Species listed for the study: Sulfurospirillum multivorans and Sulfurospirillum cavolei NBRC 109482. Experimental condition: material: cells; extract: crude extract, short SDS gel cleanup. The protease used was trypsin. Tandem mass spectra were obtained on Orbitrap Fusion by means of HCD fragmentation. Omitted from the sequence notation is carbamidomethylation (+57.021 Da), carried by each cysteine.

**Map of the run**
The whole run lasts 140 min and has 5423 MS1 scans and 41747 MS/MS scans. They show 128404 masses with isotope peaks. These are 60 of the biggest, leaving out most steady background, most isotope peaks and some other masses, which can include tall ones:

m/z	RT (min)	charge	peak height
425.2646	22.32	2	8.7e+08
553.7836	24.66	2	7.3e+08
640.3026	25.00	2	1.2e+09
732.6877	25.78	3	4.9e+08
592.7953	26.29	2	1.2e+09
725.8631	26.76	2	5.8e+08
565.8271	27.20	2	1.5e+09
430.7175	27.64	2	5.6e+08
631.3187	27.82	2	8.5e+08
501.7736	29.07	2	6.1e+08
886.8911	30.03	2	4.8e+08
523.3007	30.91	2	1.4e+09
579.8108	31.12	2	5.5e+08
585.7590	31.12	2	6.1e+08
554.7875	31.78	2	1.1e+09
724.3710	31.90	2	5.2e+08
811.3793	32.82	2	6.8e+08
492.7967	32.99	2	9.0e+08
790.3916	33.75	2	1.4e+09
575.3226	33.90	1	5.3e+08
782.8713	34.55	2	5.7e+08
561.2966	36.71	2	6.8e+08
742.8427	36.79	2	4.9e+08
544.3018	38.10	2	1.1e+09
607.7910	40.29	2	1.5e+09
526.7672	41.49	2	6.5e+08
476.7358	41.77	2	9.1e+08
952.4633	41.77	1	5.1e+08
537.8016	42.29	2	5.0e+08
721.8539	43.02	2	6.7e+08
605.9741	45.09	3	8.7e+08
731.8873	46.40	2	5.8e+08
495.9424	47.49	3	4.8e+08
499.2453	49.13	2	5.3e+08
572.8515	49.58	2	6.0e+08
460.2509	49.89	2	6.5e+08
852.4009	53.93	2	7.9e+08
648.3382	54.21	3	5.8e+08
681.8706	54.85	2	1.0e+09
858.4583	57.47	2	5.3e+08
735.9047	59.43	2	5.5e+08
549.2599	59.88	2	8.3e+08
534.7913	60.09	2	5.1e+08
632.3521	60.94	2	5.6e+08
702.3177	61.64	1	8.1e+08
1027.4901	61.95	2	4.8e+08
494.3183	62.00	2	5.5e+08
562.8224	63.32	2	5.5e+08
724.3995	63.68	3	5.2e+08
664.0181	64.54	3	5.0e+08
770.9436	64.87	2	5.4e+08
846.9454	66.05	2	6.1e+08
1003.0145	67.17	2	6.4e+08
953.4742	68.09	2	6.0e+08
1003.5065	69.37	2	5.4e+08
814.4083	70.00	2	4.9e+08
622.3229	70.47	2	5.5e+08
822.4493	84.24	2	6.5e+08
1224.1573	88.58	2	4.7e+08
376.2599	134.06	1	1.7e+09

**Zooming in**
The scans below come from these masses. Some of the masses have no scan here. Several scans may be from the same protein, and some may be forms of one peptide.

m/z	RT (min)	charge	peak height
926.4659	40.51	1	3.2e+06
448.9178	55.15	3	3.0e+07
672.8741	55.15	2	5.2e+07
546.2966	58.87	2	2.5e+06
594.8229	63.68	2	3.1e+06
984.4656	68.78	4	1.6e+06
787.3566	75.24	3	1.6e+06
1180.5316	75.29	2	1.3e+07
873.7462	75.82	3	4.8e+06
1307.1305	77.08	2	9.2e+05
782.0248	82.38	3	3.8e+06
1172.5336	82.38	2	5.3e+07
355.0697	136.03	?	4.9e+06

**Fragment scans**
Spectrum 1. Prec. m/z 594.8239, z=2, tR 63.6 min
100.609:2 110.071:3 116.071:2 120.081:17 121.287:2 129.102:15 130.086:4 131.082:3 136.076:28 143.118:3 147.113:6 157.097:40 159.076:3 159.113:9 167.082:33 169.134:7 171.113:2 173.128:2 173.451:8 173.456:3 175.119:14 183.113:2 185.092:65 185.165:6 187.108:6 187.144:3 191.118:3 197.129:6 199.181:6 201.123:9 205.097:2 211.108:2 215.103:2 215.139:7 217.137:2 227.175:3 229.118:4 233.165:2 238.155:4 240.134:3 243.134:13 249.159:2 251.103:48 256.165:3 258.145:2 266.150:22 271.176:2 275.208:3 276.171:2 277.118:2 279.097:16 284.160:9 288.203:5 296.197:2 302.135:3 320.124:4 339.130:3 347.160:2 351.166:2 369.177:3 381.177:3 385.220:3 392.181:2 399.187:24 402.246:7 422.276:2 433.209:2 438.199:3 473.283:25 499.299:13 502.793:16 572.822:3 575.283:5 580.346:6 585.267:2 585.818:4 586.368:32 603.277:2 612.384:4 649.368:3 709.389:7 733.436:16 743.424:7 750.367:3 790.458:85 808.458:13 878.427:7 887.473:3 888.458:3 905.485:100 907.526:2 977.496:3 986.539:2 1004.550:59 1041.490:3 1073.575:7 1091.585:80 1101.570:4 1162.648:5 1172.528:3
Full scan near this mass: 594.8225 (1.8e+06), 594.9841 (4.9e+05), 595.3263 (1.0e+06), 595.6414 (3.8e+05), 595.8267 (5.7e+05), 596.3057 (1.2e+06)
Fragment assignments:
175.119: y1 +R
288.203: y2 +L
402.246: y3 +N
473.283: y4 +A
586.368: y5 +L
733.436: y6 +F
790.458: y7 +G
905.485: y8 +D
1004.550: y9 +V
1091.585: y10 +S
185.092: b2 +PS
284.160: b3 +V
399.187: b4 +D
603.277: b6 +GF
271.176: y2-NH3
385.220: y3-NH3
887.473: y8-H2O
888.458: y8-NH3
986.539: y9-H2O
1073.575: y10-H2O
167.082: b2-H2O
266.150: b3-H2O
381.177: b4-H2O
438.199: b5-H2O
585.267: b6-H2O
157.097: a2
256.165: a3
575.283: a6
585.818: parent-H2O++
159.113: internal SV-CO
187.108: internal SV
205.097: internal GF
215.103: internal VD
302.135: internal SVD
320.124: internal DGF
433.209: internal DGFL
120.081: immonium F
First choice: PSVDGFLANLR, probability 0.99

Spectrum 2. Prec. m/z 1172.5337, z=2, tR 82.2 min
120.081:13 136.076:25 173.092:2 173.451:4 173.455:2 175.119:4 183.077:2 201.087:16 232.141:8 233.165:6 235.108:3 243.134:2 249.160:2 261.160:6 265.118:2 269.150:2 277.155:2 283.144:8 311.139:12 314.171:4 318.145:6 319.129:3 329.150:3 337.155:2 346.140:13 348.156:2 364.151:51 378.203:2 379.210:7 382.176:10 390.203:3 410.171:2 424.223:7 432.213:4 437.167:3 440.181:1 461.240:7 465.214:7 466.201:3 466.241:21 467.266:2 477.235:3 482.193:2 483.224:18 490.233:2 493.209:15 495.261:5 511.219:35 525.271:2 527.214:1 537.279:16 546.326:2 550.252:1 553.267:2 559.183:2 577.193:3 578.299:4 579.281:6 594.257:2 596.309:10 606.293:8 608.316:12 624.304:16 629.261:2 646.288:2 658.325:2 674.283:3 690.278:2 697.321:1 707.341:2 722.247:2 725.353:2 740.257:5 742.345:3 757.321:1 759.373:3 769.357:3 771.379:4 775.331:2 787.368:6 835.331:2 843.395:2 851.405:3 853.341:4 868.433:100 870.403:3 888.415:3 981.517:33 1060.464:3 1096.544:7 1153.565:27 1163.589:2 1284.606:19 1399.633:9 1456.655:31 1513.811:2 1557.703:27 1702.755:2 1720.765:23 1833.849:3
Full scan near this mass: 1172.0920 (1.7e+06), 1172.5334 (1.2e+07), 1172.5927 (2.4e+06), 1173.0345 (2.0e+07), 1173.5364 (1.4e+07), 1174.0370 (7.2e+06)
Fragment assignments:
175.119: y1 +R
232.141: y2 +G
379.210: y3 +F
466.241: y4 +S
537.279: y5 +A
608.316: y6 +A
771.379: y7 +Y
868.433: y8 +P
981.517: y9 +I
1096.544: y10 +D
1153.565: y11 +G
1284.606: y12 +M
1399.633: y13 +D
1456.655: y14 +G
1557.703: y15 +T
1720.765: y16 +Y
1833.849: y17 +I
201.087: b2 +EA
364.151: b3 +Y
511.219: b4 +F
624.304: b5 +I
787.368: b6 +Y
888.415: b7 +T
1060.464: b9 +GD
851.405: y8-NH3
1702.755: y16-H2O
183.077: b2-H2O
346.140: b3-H2O
493.209: b4-H2O
606.293: b5-H2O
769.357: b6-H2O
870.403: b7-H2O
173.092: a2
483.224: a4
596.309: a5
759.373: a6
233.165: internal FI-CO
235.108: internal AY
249.160: internal IY-CO
261.160: internal FI
265.118: internal YT
277.155: internal IY
283.144: internal YF-CO
311.139: internal YF
378.203: internal IYT
382.176: internal AYF
424.223: internal YFI
437.167: internal YTGD
490.233: internal PYAAS
495.261: internal AYFI
525.271: internal FIYT
120.081: immonium F
136.076: immonium Y
First choice: EAYFIYTGDMGDIPYAASFGR, probability 0.99

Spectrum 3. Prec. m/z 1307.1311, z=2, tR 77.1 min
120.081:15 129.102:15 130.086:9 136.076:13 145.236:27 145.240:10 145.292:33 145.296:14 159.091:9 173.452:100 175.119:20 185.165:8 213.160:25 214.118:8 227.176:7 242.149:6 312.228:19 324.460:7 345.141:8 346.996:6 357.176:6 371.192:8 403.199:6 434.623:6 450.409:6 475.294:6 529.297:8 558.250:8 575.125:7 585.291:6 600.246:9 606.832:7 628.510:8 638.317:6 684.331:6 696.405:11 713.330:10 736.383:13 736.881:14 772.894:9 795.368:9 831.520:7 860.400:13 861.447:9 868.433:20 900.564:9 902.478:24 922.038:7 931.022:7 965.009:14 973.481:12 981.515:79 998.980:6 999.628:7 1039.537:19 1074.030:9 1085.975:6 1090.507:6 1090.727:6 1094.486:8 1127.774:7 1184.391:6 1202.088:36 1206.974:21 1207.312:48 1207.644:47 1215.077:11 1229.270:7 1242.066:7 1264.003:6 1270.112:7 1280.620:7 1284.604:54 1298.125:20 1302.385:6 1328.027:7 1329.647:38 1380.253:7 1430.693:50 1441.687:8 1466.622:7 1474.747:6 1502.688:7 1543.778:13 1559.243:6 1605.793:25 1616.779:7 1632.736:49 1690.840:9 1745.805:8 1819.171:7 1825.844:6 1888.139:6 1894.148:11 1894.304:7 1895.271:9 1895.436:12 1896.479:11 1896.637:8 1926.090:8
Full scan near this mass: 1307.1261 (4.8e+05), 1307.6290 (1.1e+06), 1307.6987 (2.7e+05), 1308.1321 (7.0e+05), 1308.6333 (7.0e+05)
Relative to scan 2, the neutral mass is about 269.19 Da heavier. The peaks in common include that scan's y1, y8, y9 and y12. Shifted by that mass: scan 2's b9 to 1329.647 (b11 here).
Fragment assignments:
175.119: y1 +R
868.433: y8
981.515: y9 +I
1284.604: y12 +MGD
1329.647: b11
1632.736: b14 +MGD
1745.805: b15 +I
1242.066: y22-NH3++
1825.844: b16-NH3
1298.125: parent-H2O++
403.199: internal PYAA
120.081: immonium F
136.076: immonium Y
First choice: LREAYFIYTGDMGDIPYAASFGR, probability 0.60

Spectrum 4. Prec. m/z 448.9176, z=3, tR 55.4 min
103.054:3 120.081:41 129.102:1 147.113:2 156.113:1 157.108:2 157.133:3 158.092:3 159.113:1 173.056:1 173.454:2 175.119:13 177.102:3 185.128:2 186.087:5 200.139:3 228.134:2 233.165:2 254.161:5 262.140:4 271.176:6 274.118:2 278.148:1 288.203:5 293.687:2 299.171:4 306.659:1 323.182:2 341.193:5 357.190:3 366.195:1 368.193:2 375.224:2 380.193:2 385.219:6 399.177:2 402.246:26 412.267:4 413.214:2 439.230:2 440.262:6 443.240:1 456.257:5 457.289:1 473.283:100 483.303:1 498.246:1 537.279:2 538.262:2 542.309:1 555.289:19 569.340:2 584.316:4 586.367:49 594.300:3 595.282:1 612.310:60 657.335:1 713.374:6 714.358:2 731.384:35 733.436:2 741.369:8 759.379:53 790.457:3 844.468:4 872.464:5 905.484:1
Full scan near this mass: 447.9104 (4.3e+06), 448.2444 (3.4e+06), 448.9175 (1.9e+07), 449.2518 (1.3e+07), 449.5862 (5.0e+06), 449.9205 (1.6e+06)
Relative to scan 1, this peptide measures about 156.10 Da heavier. Shared peaks include scan 1's y1, y2, y3, y4, y5, y6, y7 and y8. Moved by the same mass: scan 1's b2 to 341.193 (b3 here), b3 to 440.262 (b4 here), b4 to 555.289 (b5 here), b6 to 759.379 (b7 here).
Fragment assignments:
175.119: y1 +R
288.203: y2 +L
402.246: y3 +N
473.283: y4 +A
586.367: y5 +L
293.687: y5++
733.436: y6 +F
790.457: y7 +G
905.484: y8 +D
254.161: b2 +RP
341.193: b3 +S
440.262: b4 +V
555.289: b5 +D
278.148: b5++
612.310: b6 +G
306.659: b6++
759.379: b7 +F
380.193: b7++
872.464: b8 +L
157.108: y1-H2O
158.092: y1-NH3
271.176: y2-NH3
385.219: y3-NH3
456.257: y4-NH3
569.340: y5-NH3
323.182: b3-H2O
537.279: b5-H2O
538.262: b5-NH3
594.300: b6-H2O
595.282: b6-NH3
741.369: b7-H2O
412.267: a4
584.316: a6
731.384: a7
844.468: a8
443.240: parent-NH3+++
157.133: internal LA-CO
173.056: internal DG
185.128: internal LA
186.087: internal AN
200.139: internal NL-CO
228.134: internal NL
299.171: internal LAN
120.081: immonium F
First choice: RPSVDGFLANLR, probability 0.99

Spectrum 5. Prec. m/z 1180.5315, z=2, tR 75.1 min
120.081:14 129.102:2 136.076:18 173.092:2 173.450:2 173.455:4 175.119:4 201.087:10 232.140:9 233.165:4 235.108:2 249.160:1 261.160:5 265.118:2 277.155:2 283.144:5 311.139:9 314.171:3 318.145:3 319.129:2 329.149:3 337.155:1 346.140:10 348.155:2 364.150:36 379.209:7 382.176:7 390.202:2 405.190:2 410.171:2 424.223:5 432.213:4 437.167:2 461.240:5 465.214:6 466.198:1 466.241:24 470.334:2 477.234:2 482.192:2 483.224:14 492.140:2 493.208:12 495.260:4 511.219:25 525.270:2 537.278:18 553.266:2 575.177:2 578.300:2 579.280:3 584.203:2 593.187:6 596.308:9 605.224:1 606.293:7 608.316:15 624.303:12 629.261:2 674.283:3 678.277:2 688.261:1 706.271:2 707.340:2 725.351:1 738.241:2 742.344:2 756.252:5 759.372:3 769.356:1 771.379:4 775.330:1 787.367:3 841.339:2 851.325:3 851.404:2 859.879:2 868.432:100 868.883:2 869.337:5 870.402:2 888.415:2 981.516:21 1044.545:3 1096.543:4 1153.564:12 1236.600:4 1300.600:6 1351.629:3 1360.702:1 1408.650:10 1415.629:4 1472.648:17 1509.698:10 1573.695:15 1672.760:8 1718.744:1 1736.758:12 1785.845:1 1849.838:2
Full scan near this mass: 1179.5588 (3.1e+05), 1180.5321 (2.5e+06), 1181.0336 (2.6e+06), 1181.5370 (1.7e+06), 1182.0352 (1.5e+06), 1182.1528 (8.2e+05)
Against scan 2, the neutral mass is about 16.00 Da heavier. Shared peaks include scan 2's y4, y5, y6, y7, y8, y9, y10 and y11. Shifted by that mass: that scan's y12 to 1300.600, y13 to 1415.629, y14 to 1472.648, y15 to 1573.695, y16 to 1736.758.
Fragment assignments:
175.119: y1 +R
232.140: y2 +G
379.209: y3 +F
466.241: y4 +S
537.278: y5 +A
608.316: y6 +A
771.379: y7 +Y
868.432: y8 +P
981.516: y9 +I
1096.543: y10 +D
1153.564: y11 +G
1300.600: y12 +M(ox)
1415.629: y13 +D
1472.648: y14 +G
1573.695: y15 +T
1736.758: y16 +Y
868.883: y16++
1849.838: y17 +I
201.087: b2 +EA
364.150: b3 +Y
511.219: b4 +F
624.303: b5 +I
787.367: b6 +Y
888.415: b7 +T
851.404: y8-NH3
1236.600: y12-CH4SO
1351.629: y13-CH4SO
1408.650: y14-CH4SO
1509.698: y15-CH4SO
1672.760: y16-CH4SO
1718.744: y16-H2O
859.879: y16-H2O++
1785.845: y17-CH4SO
346.140: b3-H2O
493.208: b4-H2O
606.293: b5-H2O
769.356: b6-H2O
870.402: b7-H2O
173.092: a2
483.224: a4
596.308: a5
759.372: a6
233.165: internal FI-CO
235.108: internal AY
249.160: internal IY-CO
261.160: internal FI
265.118: internal YT
277.155: internal IY
283.144: internal YF-CO
311.139: internal YF
382.176: internal AYF
424.223: internal YFI
437.167: internal YTGD
495.260: internal AYFI
525.270: internal FIYT
120.081: immonium F
136.076: immonium Y
First choice: EAYFIYTGDM(ox)GDIPYAASFGR, probability 0.99

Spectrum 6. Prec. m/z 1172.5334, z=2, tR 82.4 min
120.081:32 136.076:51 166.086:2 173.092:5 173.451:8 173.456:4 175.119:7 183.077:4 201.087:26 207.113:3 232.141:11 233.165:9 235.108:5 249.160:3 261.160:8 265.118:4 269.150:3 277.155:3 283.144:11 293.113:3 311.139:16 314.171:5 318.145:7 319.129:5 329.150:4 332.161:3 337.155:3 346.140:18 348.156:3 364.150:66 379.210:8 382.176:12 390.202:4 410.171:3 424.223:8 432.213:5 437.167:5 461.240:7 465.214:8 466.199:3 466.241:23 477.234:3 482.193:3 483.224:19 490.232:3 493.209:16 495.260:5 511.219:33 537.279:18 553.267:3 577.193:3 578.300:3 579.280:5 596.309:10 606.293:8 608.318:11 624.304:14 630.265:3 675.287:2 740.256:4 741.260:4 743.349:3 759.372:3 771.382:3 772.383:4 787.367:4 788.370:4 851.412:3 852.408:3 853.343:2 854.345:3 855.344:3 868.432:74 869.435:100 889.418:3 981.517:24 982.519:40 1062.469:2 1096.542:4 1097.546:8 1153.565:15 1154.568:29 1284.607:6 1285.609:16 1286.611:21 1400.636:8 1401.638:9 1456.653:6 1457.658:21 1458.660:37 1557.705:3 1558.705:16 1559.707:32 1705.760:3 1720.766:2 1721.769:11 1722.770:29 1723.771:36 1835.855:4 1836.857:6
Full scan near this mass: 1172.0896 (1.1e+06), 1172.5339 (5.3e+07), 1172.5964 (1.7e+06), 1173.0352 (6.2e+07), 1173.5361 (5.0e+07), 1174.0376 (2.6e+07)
The same precursor as scan 2 and at about the same time. Recurring here: scan 2's y8, y9, y10, y11, y12, y14, y15 and y16.
Fragment assignments:
175.119: y1 +R
232.141: y2 +G
379.210: y3 +F
466.241: y4 +S
537.279: y5 +A
608.318: y6 +A
771.382: y7 +Y
868.432: y8 +P
981.517: y9 +I
1096.542: y10 +D
1153.565: y11 +G
1284.607: y12 +M
1456.653: y14 +GD
1557.705: y15 +T
1720.766: y16 +Y
201.087: b2 +EA
364.150: b3 +Y
511.219: b4 +F
624.304: b5 +I
787.367: b6 +Y
851.412: y8-NH3
183.077: b2-H2O
346.140: b3-H2O
493.209: b4-H2O
606.293: b5-H2O
173.092: a2
483.224: a4
596.309: a5
759.372: a6
207.113: internal AY-CO
233.165: internal FI-CO
235.108: internal AY
249.160: internal IY-CO
261.160: internal FI
265.118: internal YT
277.155: internal IY
283.144: internal YF-CO
311.139: internal YF
332.161: internal PYA
382.176: internal AYF
424.223: internal YFI
437.167: internal YTGD
490.232: internal PYAAS
495.260: internal AYFI
120.081: immonium F
136.076: immonium Y
852.408: y8-NH3 M+1
First choice: EAYFIYTGDMGDIPYAASFGR, probability 0.99

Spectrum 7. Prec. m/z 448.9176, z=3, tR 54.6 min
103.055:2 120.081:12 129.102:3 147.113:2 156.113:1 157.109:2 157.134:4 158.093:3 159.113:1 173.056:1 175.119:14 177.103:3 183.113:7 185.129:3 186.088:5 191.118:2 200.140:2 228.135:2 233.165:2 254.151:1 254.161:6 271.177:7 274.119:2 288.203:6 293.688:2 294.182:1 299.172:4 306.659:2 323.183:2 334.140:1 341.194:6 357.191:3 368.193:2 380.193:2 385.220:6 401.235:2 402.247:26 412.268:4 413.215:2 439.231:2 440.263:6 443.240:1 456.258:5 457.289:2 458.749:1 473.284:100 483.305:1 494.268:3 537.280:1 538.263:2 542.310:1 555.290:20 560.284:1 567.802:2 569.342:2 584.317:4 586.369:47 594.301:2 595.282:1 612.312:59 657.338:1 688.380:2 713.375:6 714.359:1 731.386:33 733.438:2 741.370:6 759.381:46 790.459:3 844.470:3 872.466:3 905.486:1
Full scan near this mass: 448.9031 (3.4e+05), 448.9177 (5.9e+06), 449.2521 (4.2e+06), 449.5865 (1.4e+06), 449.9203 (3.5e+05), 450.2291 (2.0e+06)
Same precursor as scan 4. Recurring here: scan 4's y2, y3, y4, y5, y5++, y6, y7 and y8.
Fragment assignments:
175.119: y1 +R
288.203: y2 +L
402.247: y3 +N
473.284: y4 +A
586.369: y5 +L
293.688: y5++
733.438: y6 +F
790.459: y7 +G
905.486: y8 +D
254.161: b2 +RP
341.194: b3 +S
440.263: b4 +V
555.290: b5 +D
612.312: b6 +G
306.659: b6++
759.381: b7 +F
380.193: b7++
872.466: b8 +L
157.109: y1-H2O
158.093: y1-NH3
271.177: y2-NH3
385.220: y3-NH3
456.258: y4-NH3
569.342: y5-NH3
494.268: y9-NH3++
323.183: b3-H2O
537.280: b5-H2O
538.263: b5-NH3
594.301: b6-H2O
595.282: b6-NH3
741.370: b7-H2O
412.268: a4
584.317: a6
731.386: a7
844.470: a8
443.240: parent-NH3+++
157.134: internal LA-CO
173.056: internal DG
185.129: internal LA
186.088: internal AN
200.140: internal NL-CO
228.135: internal NL
299.172: internal LAN
120.081: immonium F
First choice: RPSVDGFLANLR, probability 0.99

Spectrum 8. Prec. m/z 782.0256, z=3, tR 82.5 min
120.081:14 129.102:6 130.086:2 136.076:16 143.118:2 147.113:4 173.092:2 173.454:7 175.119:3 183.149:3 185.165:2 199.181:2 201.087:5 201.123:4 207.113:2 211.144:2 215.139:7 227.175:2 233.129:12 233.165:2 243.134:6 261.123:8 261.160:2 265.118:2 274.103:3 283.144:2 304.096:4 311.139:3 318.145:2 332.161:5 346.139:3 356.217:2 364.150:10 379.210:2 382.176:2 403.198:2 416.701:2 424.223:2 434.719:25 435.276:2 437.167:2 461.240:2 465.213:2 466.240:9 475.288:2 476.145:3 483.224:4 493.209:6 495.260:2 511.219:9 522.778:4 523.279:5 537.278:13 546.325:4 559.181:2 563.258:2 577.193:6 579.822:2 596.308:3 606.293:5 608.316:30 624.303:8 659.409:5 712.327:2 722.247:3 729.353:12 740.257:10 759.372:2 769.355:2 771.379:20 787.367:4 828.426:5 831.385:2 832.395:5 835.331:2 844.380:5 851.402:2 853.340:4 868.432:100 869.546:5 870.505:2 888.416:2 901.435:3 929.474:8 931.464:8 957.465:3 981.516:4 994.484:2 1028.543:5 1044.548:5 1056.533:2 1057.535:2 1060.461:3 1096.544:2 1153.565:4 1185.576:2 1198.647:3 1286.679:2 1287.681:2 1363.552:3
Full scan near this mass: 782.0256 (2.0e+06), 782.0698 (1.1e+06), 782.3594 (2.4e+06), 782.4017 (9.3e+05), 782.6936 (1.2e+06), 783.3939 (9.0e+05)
The same neutral mass as scan 2, in a different charge state and at about the same time. Shared peaks include that scan's y4, y5, y6, y7, y8, y9, y10 and y11.
Fragment assignments:
175.119: y1 +R
379.210: y3 +FG
466.240: y4 +S
537.278: y5 +A
608.316: y6 +A
771.379: y7 +Y
868.432: y8 +P
434.719: y8++
981.516: y9 +I
1096.544: y10 +D
1153.565: y11 +G
201.087: b2 +EA
364.150: b3 +Y
511.219: b4 +F
624.303: b5 +I
787.367: b6 +Y
888.416: b7 +T
1060.461: b9 +GD
1363.552: b12 +MGD
851.402: y8-NH3
346.139: b3-H2O
493.209: b4-H2O
606.293: b5-H2O
769.355: b6-H2O
173.092: a2
483.224: a4
596.308: a5
759.372: a6
183.149: internal IP-CO
211.144: internal IP
233.129: internal PY-CO
233.165: internal FI-CO
261.123: internal PY
261.160: internal FI
265.118: internal YT
274.103: internal TGD
283.144: internal YF-CO
304.096: internal GDM
311.139: internal YF
332.161: internal PYA
382.176: internal AYF
403.198: internal PYAA
424.223: internal YFI
437.167: internal YTGD
495.260: internal AYFI
120.081: immonium F
136.076: immonium Y
First choice: EAYFIYTGDMGDIPYAASFGR, probability 0.99

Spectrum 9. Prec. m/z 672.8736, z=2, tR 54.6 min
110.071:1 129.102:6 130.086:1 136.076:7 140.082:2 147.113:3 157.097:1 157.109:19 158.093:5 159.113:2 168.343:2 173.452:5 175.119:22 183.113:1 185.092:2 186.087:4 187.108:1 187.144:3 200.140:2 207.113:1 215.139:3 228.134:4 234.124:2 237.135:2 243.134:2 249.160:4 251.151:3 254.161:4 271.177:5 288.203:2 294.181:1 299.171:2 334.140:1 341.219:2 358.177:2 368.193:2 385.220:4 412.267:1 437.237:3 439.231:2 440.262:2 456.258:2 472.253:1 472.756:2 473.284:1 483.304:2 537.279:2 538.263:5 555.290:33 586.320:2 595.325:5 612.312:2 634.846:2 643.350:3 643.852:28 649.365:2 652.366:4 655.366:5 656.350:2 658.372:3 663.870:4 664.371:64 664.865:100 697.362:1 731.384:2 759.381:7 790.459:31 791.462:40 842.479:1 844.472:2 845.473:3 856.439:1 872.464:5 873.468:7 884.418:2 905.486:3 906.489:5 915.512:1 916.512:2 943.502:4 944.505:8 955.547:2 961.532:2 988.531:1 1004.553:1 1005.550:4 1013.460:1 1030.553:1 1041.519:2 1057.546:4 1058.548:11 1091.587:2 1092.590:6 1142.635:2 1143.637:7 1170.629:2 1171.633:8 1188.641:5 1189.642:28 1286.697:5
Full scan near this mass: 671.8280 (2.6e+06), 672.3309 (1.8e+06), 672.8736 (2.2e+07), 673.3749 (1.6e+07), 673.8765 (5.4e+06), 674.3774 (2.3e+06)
Same neutral mass as scan 4, in a different charge state. Shared peaks include that scan's b6, b7, b8, y1, y2, y4, y7 and y8.
Fragment assignments:
175.119: y1 +R
288.203: y2 +L
473.284: y4 +AN
790.459: y7 +GFL
905.486: y8 +D
1004.553: y9 +V
1091.587: y10 +S
1188.641: y11 +P
254.161: b2 +RP
440.262: b4 +SV
555.290: b5 +D
612.312: b6 +G
759.381: b7 +F
872.464: b8 +L
943.502: b9 +A
472.253: b9++
1057.546: b10 +N
1170.629: b11 +L
157.109: y1-H2O
158.093: y1-NH3
271.177: y2-NH3
385.220: y3-NH3
456.258: y4-NH3
237.135: b2-NH3
537.279: b5-H2O
538.263: b5-NH3
412.267: a4
731.384: a7
844.472: a8
915.512: a9
1142.635: a11
663.870: parent-H2O++
299.171: internal LAN
First choice: RPSVDGFLANLR, probability 0.99

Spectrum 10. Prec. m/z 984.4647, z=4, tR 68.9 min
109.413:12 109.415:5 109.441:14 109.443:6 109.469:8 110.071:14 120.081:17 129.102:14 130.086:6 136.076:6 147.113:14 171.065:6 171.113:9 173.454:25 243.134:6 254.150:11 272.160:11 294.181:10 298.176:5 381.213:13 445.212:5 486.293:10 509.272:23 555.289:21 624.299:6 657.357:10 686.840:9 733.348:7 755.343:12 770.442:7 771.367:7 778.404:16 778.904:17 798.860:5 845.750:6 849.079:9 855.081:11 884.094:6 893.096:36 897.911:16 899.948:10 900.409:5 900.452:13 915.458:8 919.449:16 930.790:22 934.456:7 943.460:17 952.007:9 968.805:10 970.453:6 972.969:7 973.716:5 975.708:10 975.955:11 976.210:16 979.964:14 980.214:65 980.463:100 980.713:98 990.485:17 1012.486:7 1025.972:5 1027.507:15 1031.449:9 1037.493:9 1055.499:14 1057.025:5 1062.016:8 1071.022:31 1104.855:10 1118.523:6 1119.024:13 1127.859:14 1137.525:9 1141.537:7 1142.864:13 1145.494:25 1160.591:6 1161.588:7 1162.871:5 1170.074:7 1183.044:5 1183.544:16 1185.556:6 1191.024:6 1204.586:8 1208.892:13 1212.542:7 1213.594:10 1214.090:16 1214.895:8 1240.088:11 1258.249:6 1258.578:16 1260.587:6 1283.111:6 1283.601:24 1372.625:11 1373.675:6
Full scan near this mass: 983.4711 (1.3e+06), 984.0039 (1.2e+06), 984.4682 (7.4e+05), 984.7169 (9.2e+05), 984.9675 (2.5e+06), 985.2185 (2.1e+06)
Fragment assignments:
147.113: y1 +K
294.181: y2 +F
381.213: y3 +S
509.272: y5 +GA
624.299: y6 +D
771.367: y7 +F
900.409: y8 +E
1031.449: y9 +M
1145.494: y10 +N
1258.578: y11 +I
1372.625: y12 +N
755.343: y13++ +H
798.860: y14++ +S
897.911: y16++ +PT
555.289: b5
778.404: b14++
899.948: b16++ +NE
943.460: b17++ +S
1027.507: b19++ +PA
1071.022: b20++ +S
1170.074: b22++ +PT
1213.594: b23++ +S
855.081: b24+++ +H
893.096: b25+++ +N
930.790: b26+++ +I
968.805: b27+++ +N
1012.486: b28+++ +M
1055.499: b29+++ +E
1142.864: b31+++ +FD
1185.556: b33+++ +GA
129.102: y1-H2O
130.086: y1-NH3
934.456: b17-H2O++
1062.016: b20-H2O++
1204.586: b23-H2O++
979.964: parent-H2O++++
980.214: parent-NH3++++
110.071: immonium H
120.081: immonium F
778.904: b14++ M+1
900.452: b16++ M+1
980.463: parent-NH3++++ M+1
980.713: parent-NH3++++ M+2
1214.090: b23++ M+1
First choice: RPSVDGFLANLRNDNESPASPTSHNINMEFDGASFK, probability 0.99
Looks chimeric with: TPVM(ox)YNDFVIIGNPELK [z=2] - b3 298.176, b4 445.212, y4 486.293, y6 657.357, y7 770.442

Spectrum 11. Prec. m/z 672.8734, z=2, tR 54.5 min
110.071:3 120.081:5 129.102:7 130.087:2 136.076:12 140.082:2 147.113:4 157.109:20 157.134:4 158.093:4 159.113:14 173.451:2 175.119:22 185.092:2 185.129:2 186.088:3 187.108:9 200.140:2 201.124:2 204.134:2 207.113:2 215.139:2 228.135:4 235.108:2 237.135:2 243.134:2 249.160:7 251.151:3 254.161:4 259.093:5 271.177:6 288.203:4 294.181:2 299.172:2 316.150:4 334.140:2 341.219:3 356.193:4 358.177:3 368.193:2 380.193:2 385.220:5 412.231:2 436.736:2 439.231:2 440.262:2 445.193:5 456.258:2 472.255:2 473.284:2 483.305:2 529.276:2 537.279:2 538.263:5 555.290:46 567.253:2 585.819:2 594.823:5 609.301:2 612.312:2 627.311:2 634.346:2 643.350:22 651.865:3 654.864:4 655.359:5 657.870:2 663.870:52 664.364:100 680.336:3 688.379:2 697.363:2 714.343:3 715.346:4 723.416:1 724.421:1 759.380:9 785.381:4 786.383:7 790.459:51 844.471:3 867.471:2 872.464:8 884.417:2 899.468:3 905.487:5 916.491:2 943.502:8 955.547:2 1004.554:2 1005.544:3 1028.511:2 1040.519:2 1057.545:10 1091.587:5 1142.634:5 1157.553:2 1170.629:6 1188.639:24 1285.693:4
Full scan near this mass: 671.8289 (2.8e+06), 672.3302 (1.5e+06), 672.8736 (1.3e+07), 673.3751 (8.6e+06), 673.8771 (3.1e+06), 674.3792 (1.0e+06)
The same precursor as scan 9 and at about the same time. The peaks in common include scan 9's y1, y2, y4, y7, y8, y9, y10 and y11.
Fragment assignments:
175.119: y1 +R
288.203: y2 +L
473.284: y4 +AN
790.459: y7 +GFL
905.487: y8 +D
1004.554: y9 +V
1091.587: y10 +S
1188.639: y11 +P
594.823: y11++
254.161: b2 +RP
440.262: b4 +SV
555.290: b5 +D
612.312: b6 +G
759.380: b7 +F
380.193: b7++
872.464: b8 +L
436.736: b8++
943.502: b9 +A
472.255: b9++
1057.545: b10 +N
529.276: b10++
1170.629: b11 +L
585.819: b11++
157.109: y1-H2O
158.093: y1-NH3
271.177: y2-NH3
385.220: y3-NH3
456.258: y4-NH3
237.135: b2-NH3
537.279: b5-H2O
538.263: b5-NH3
1040.519: b10-NH3
844.471: a8
1142.634: a11
663.870: parent-H2O++
664.364: parent-NH3++
157.134: internal LA-CO
159.113: internal SV-CO
185.092: internal PS
185.129: internal LA
186.088: internal AN
187.108: internal SV
200.140: internal NL-CO
228.135: internal NL
299.172: internal LAN
120.081: immonium F
First choice: RPSVDGFLANLR, probability 0.99

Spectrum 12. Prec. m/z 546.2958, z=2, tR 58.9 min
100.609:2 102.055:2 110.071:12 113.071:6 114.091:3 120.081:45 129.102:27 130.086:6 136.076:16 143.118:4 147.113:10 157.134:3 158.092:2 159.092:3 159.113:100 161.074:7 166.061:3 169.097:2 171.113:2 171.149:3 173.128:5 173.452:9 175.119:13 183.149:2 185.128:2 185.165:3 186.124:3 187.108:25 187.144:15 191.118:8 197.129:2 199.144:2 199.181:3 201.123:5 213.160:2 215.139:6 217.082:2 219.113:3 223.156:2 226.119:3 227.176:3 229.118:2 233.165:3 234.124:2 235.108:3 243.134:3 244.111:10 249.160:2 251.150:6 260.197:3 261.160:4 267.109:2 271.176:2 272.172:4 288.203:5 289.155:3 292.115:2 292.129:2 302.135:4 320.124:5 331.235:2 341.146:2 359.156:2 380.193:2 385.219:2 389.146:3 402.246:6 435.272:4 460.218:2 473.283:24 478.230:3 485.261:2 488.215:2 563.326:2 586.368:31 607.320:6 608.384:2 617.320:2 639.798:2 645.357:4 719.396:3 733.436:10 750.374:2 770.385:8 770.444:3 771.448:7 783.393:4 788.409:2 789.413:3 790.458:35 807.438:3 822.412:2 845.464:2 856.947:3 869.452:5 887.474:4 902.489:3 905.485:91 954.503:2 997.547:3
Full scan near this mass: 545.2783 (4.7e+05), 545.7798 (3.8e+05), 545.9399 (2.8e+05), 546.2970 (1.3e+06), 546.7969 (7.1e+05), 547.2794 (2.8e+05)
Compared with scan 1, this peptide measures about 97.06 Da lighter. The peaks in common include scan 1's y1, y2, y3, y4, y5, y6, y7 and y8. Shifted by that mass: scan 1's b3 to 187.108 (b2 here), b4 to 302.135 (b3 here).
Fragment assignments:
175.119: y1 +R
288.203: y2 +L
402.246: y3 +N
473.283: y4 +A
586.368: y5 +L
733.436: y6 +F
790.458: y7 +G
905.485: y8 +D
187.108: b2 +SV
302.135: b3 +D
359.156: b4 +G
158.092: y1-NH3
271.176: y2-NH3
385.219: y3-NH3
887.474: y8-H2O
169.097: b2-H2O
341.146: b4-H2O
488.215: b5-H2O
159.113: a2
157.134: internal LA-CO
185.128: internal LA
233.165: internal FL-CO
261.160: internal FL
320.124: internal DGF
120.081: immonium F
First choice: SVDGFLANLR, probability 0.99

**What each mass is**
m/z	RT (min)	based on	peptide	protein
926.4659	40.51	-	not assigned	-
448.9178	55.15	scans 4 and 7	RPSVDGFLANLR	DUF3373 domain-containing protein (A0AA86ARK4)
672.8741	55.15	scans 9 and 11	RPSVDGFLANLR	DUF3373 domain-containing protein (A0AA86ARK4)
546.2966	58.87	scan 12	SVDGFLANLR	DUF3373 domain-containing protein (A0AA86ARK4)
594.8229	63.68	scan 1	PSVDGFLANLR	DUF3373 domain-containing protein (A0AA86ARK4)
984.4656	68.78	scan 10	RPSVDGFLANLRNDNESPASPTSHNINMEFDGASFK	DUF3373 domain-containing protein (A0AA86ARK4)
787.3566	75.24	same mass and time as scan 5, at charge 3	EAYFIYTGDM(ox)GDIPYAASFGR	DUF3373 domain-containing protein (A0AA86ARK4)
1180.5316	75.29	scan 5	EAYFIYTGDM(ox)GDIPYAASFGR	DUF3373 domain-containing protein (A0AA86ARK4)
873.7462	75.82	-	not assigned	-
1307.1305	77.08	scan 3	LREAYFIYTGDMGDIPYAASFGR (uncertain)	DUF3373 domain-containing protein (A0AA86ARK4), if the peptide is right
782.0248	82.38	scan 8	EAYFIYTGDMGDIPYAASFGR	DUF3373 domain-containing protein (A0AA86ARK4)
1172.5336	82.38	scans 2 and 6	EAYFIYTGDMGDIPYAASFGR	DUF3373 domain-containing protein (A0AA86ARK4)
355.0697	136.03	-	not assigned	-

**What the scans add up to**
- Scans 1, 2, 4, 5, 6, 7, 8, 9, 10, 11 and 12: 5 peptides of DUF3373 domain-containing protein (SMUL_3260, A0AA86ARK4). These scans cover residues 154-210 of its 493 residues. Scan 3 may belong here too.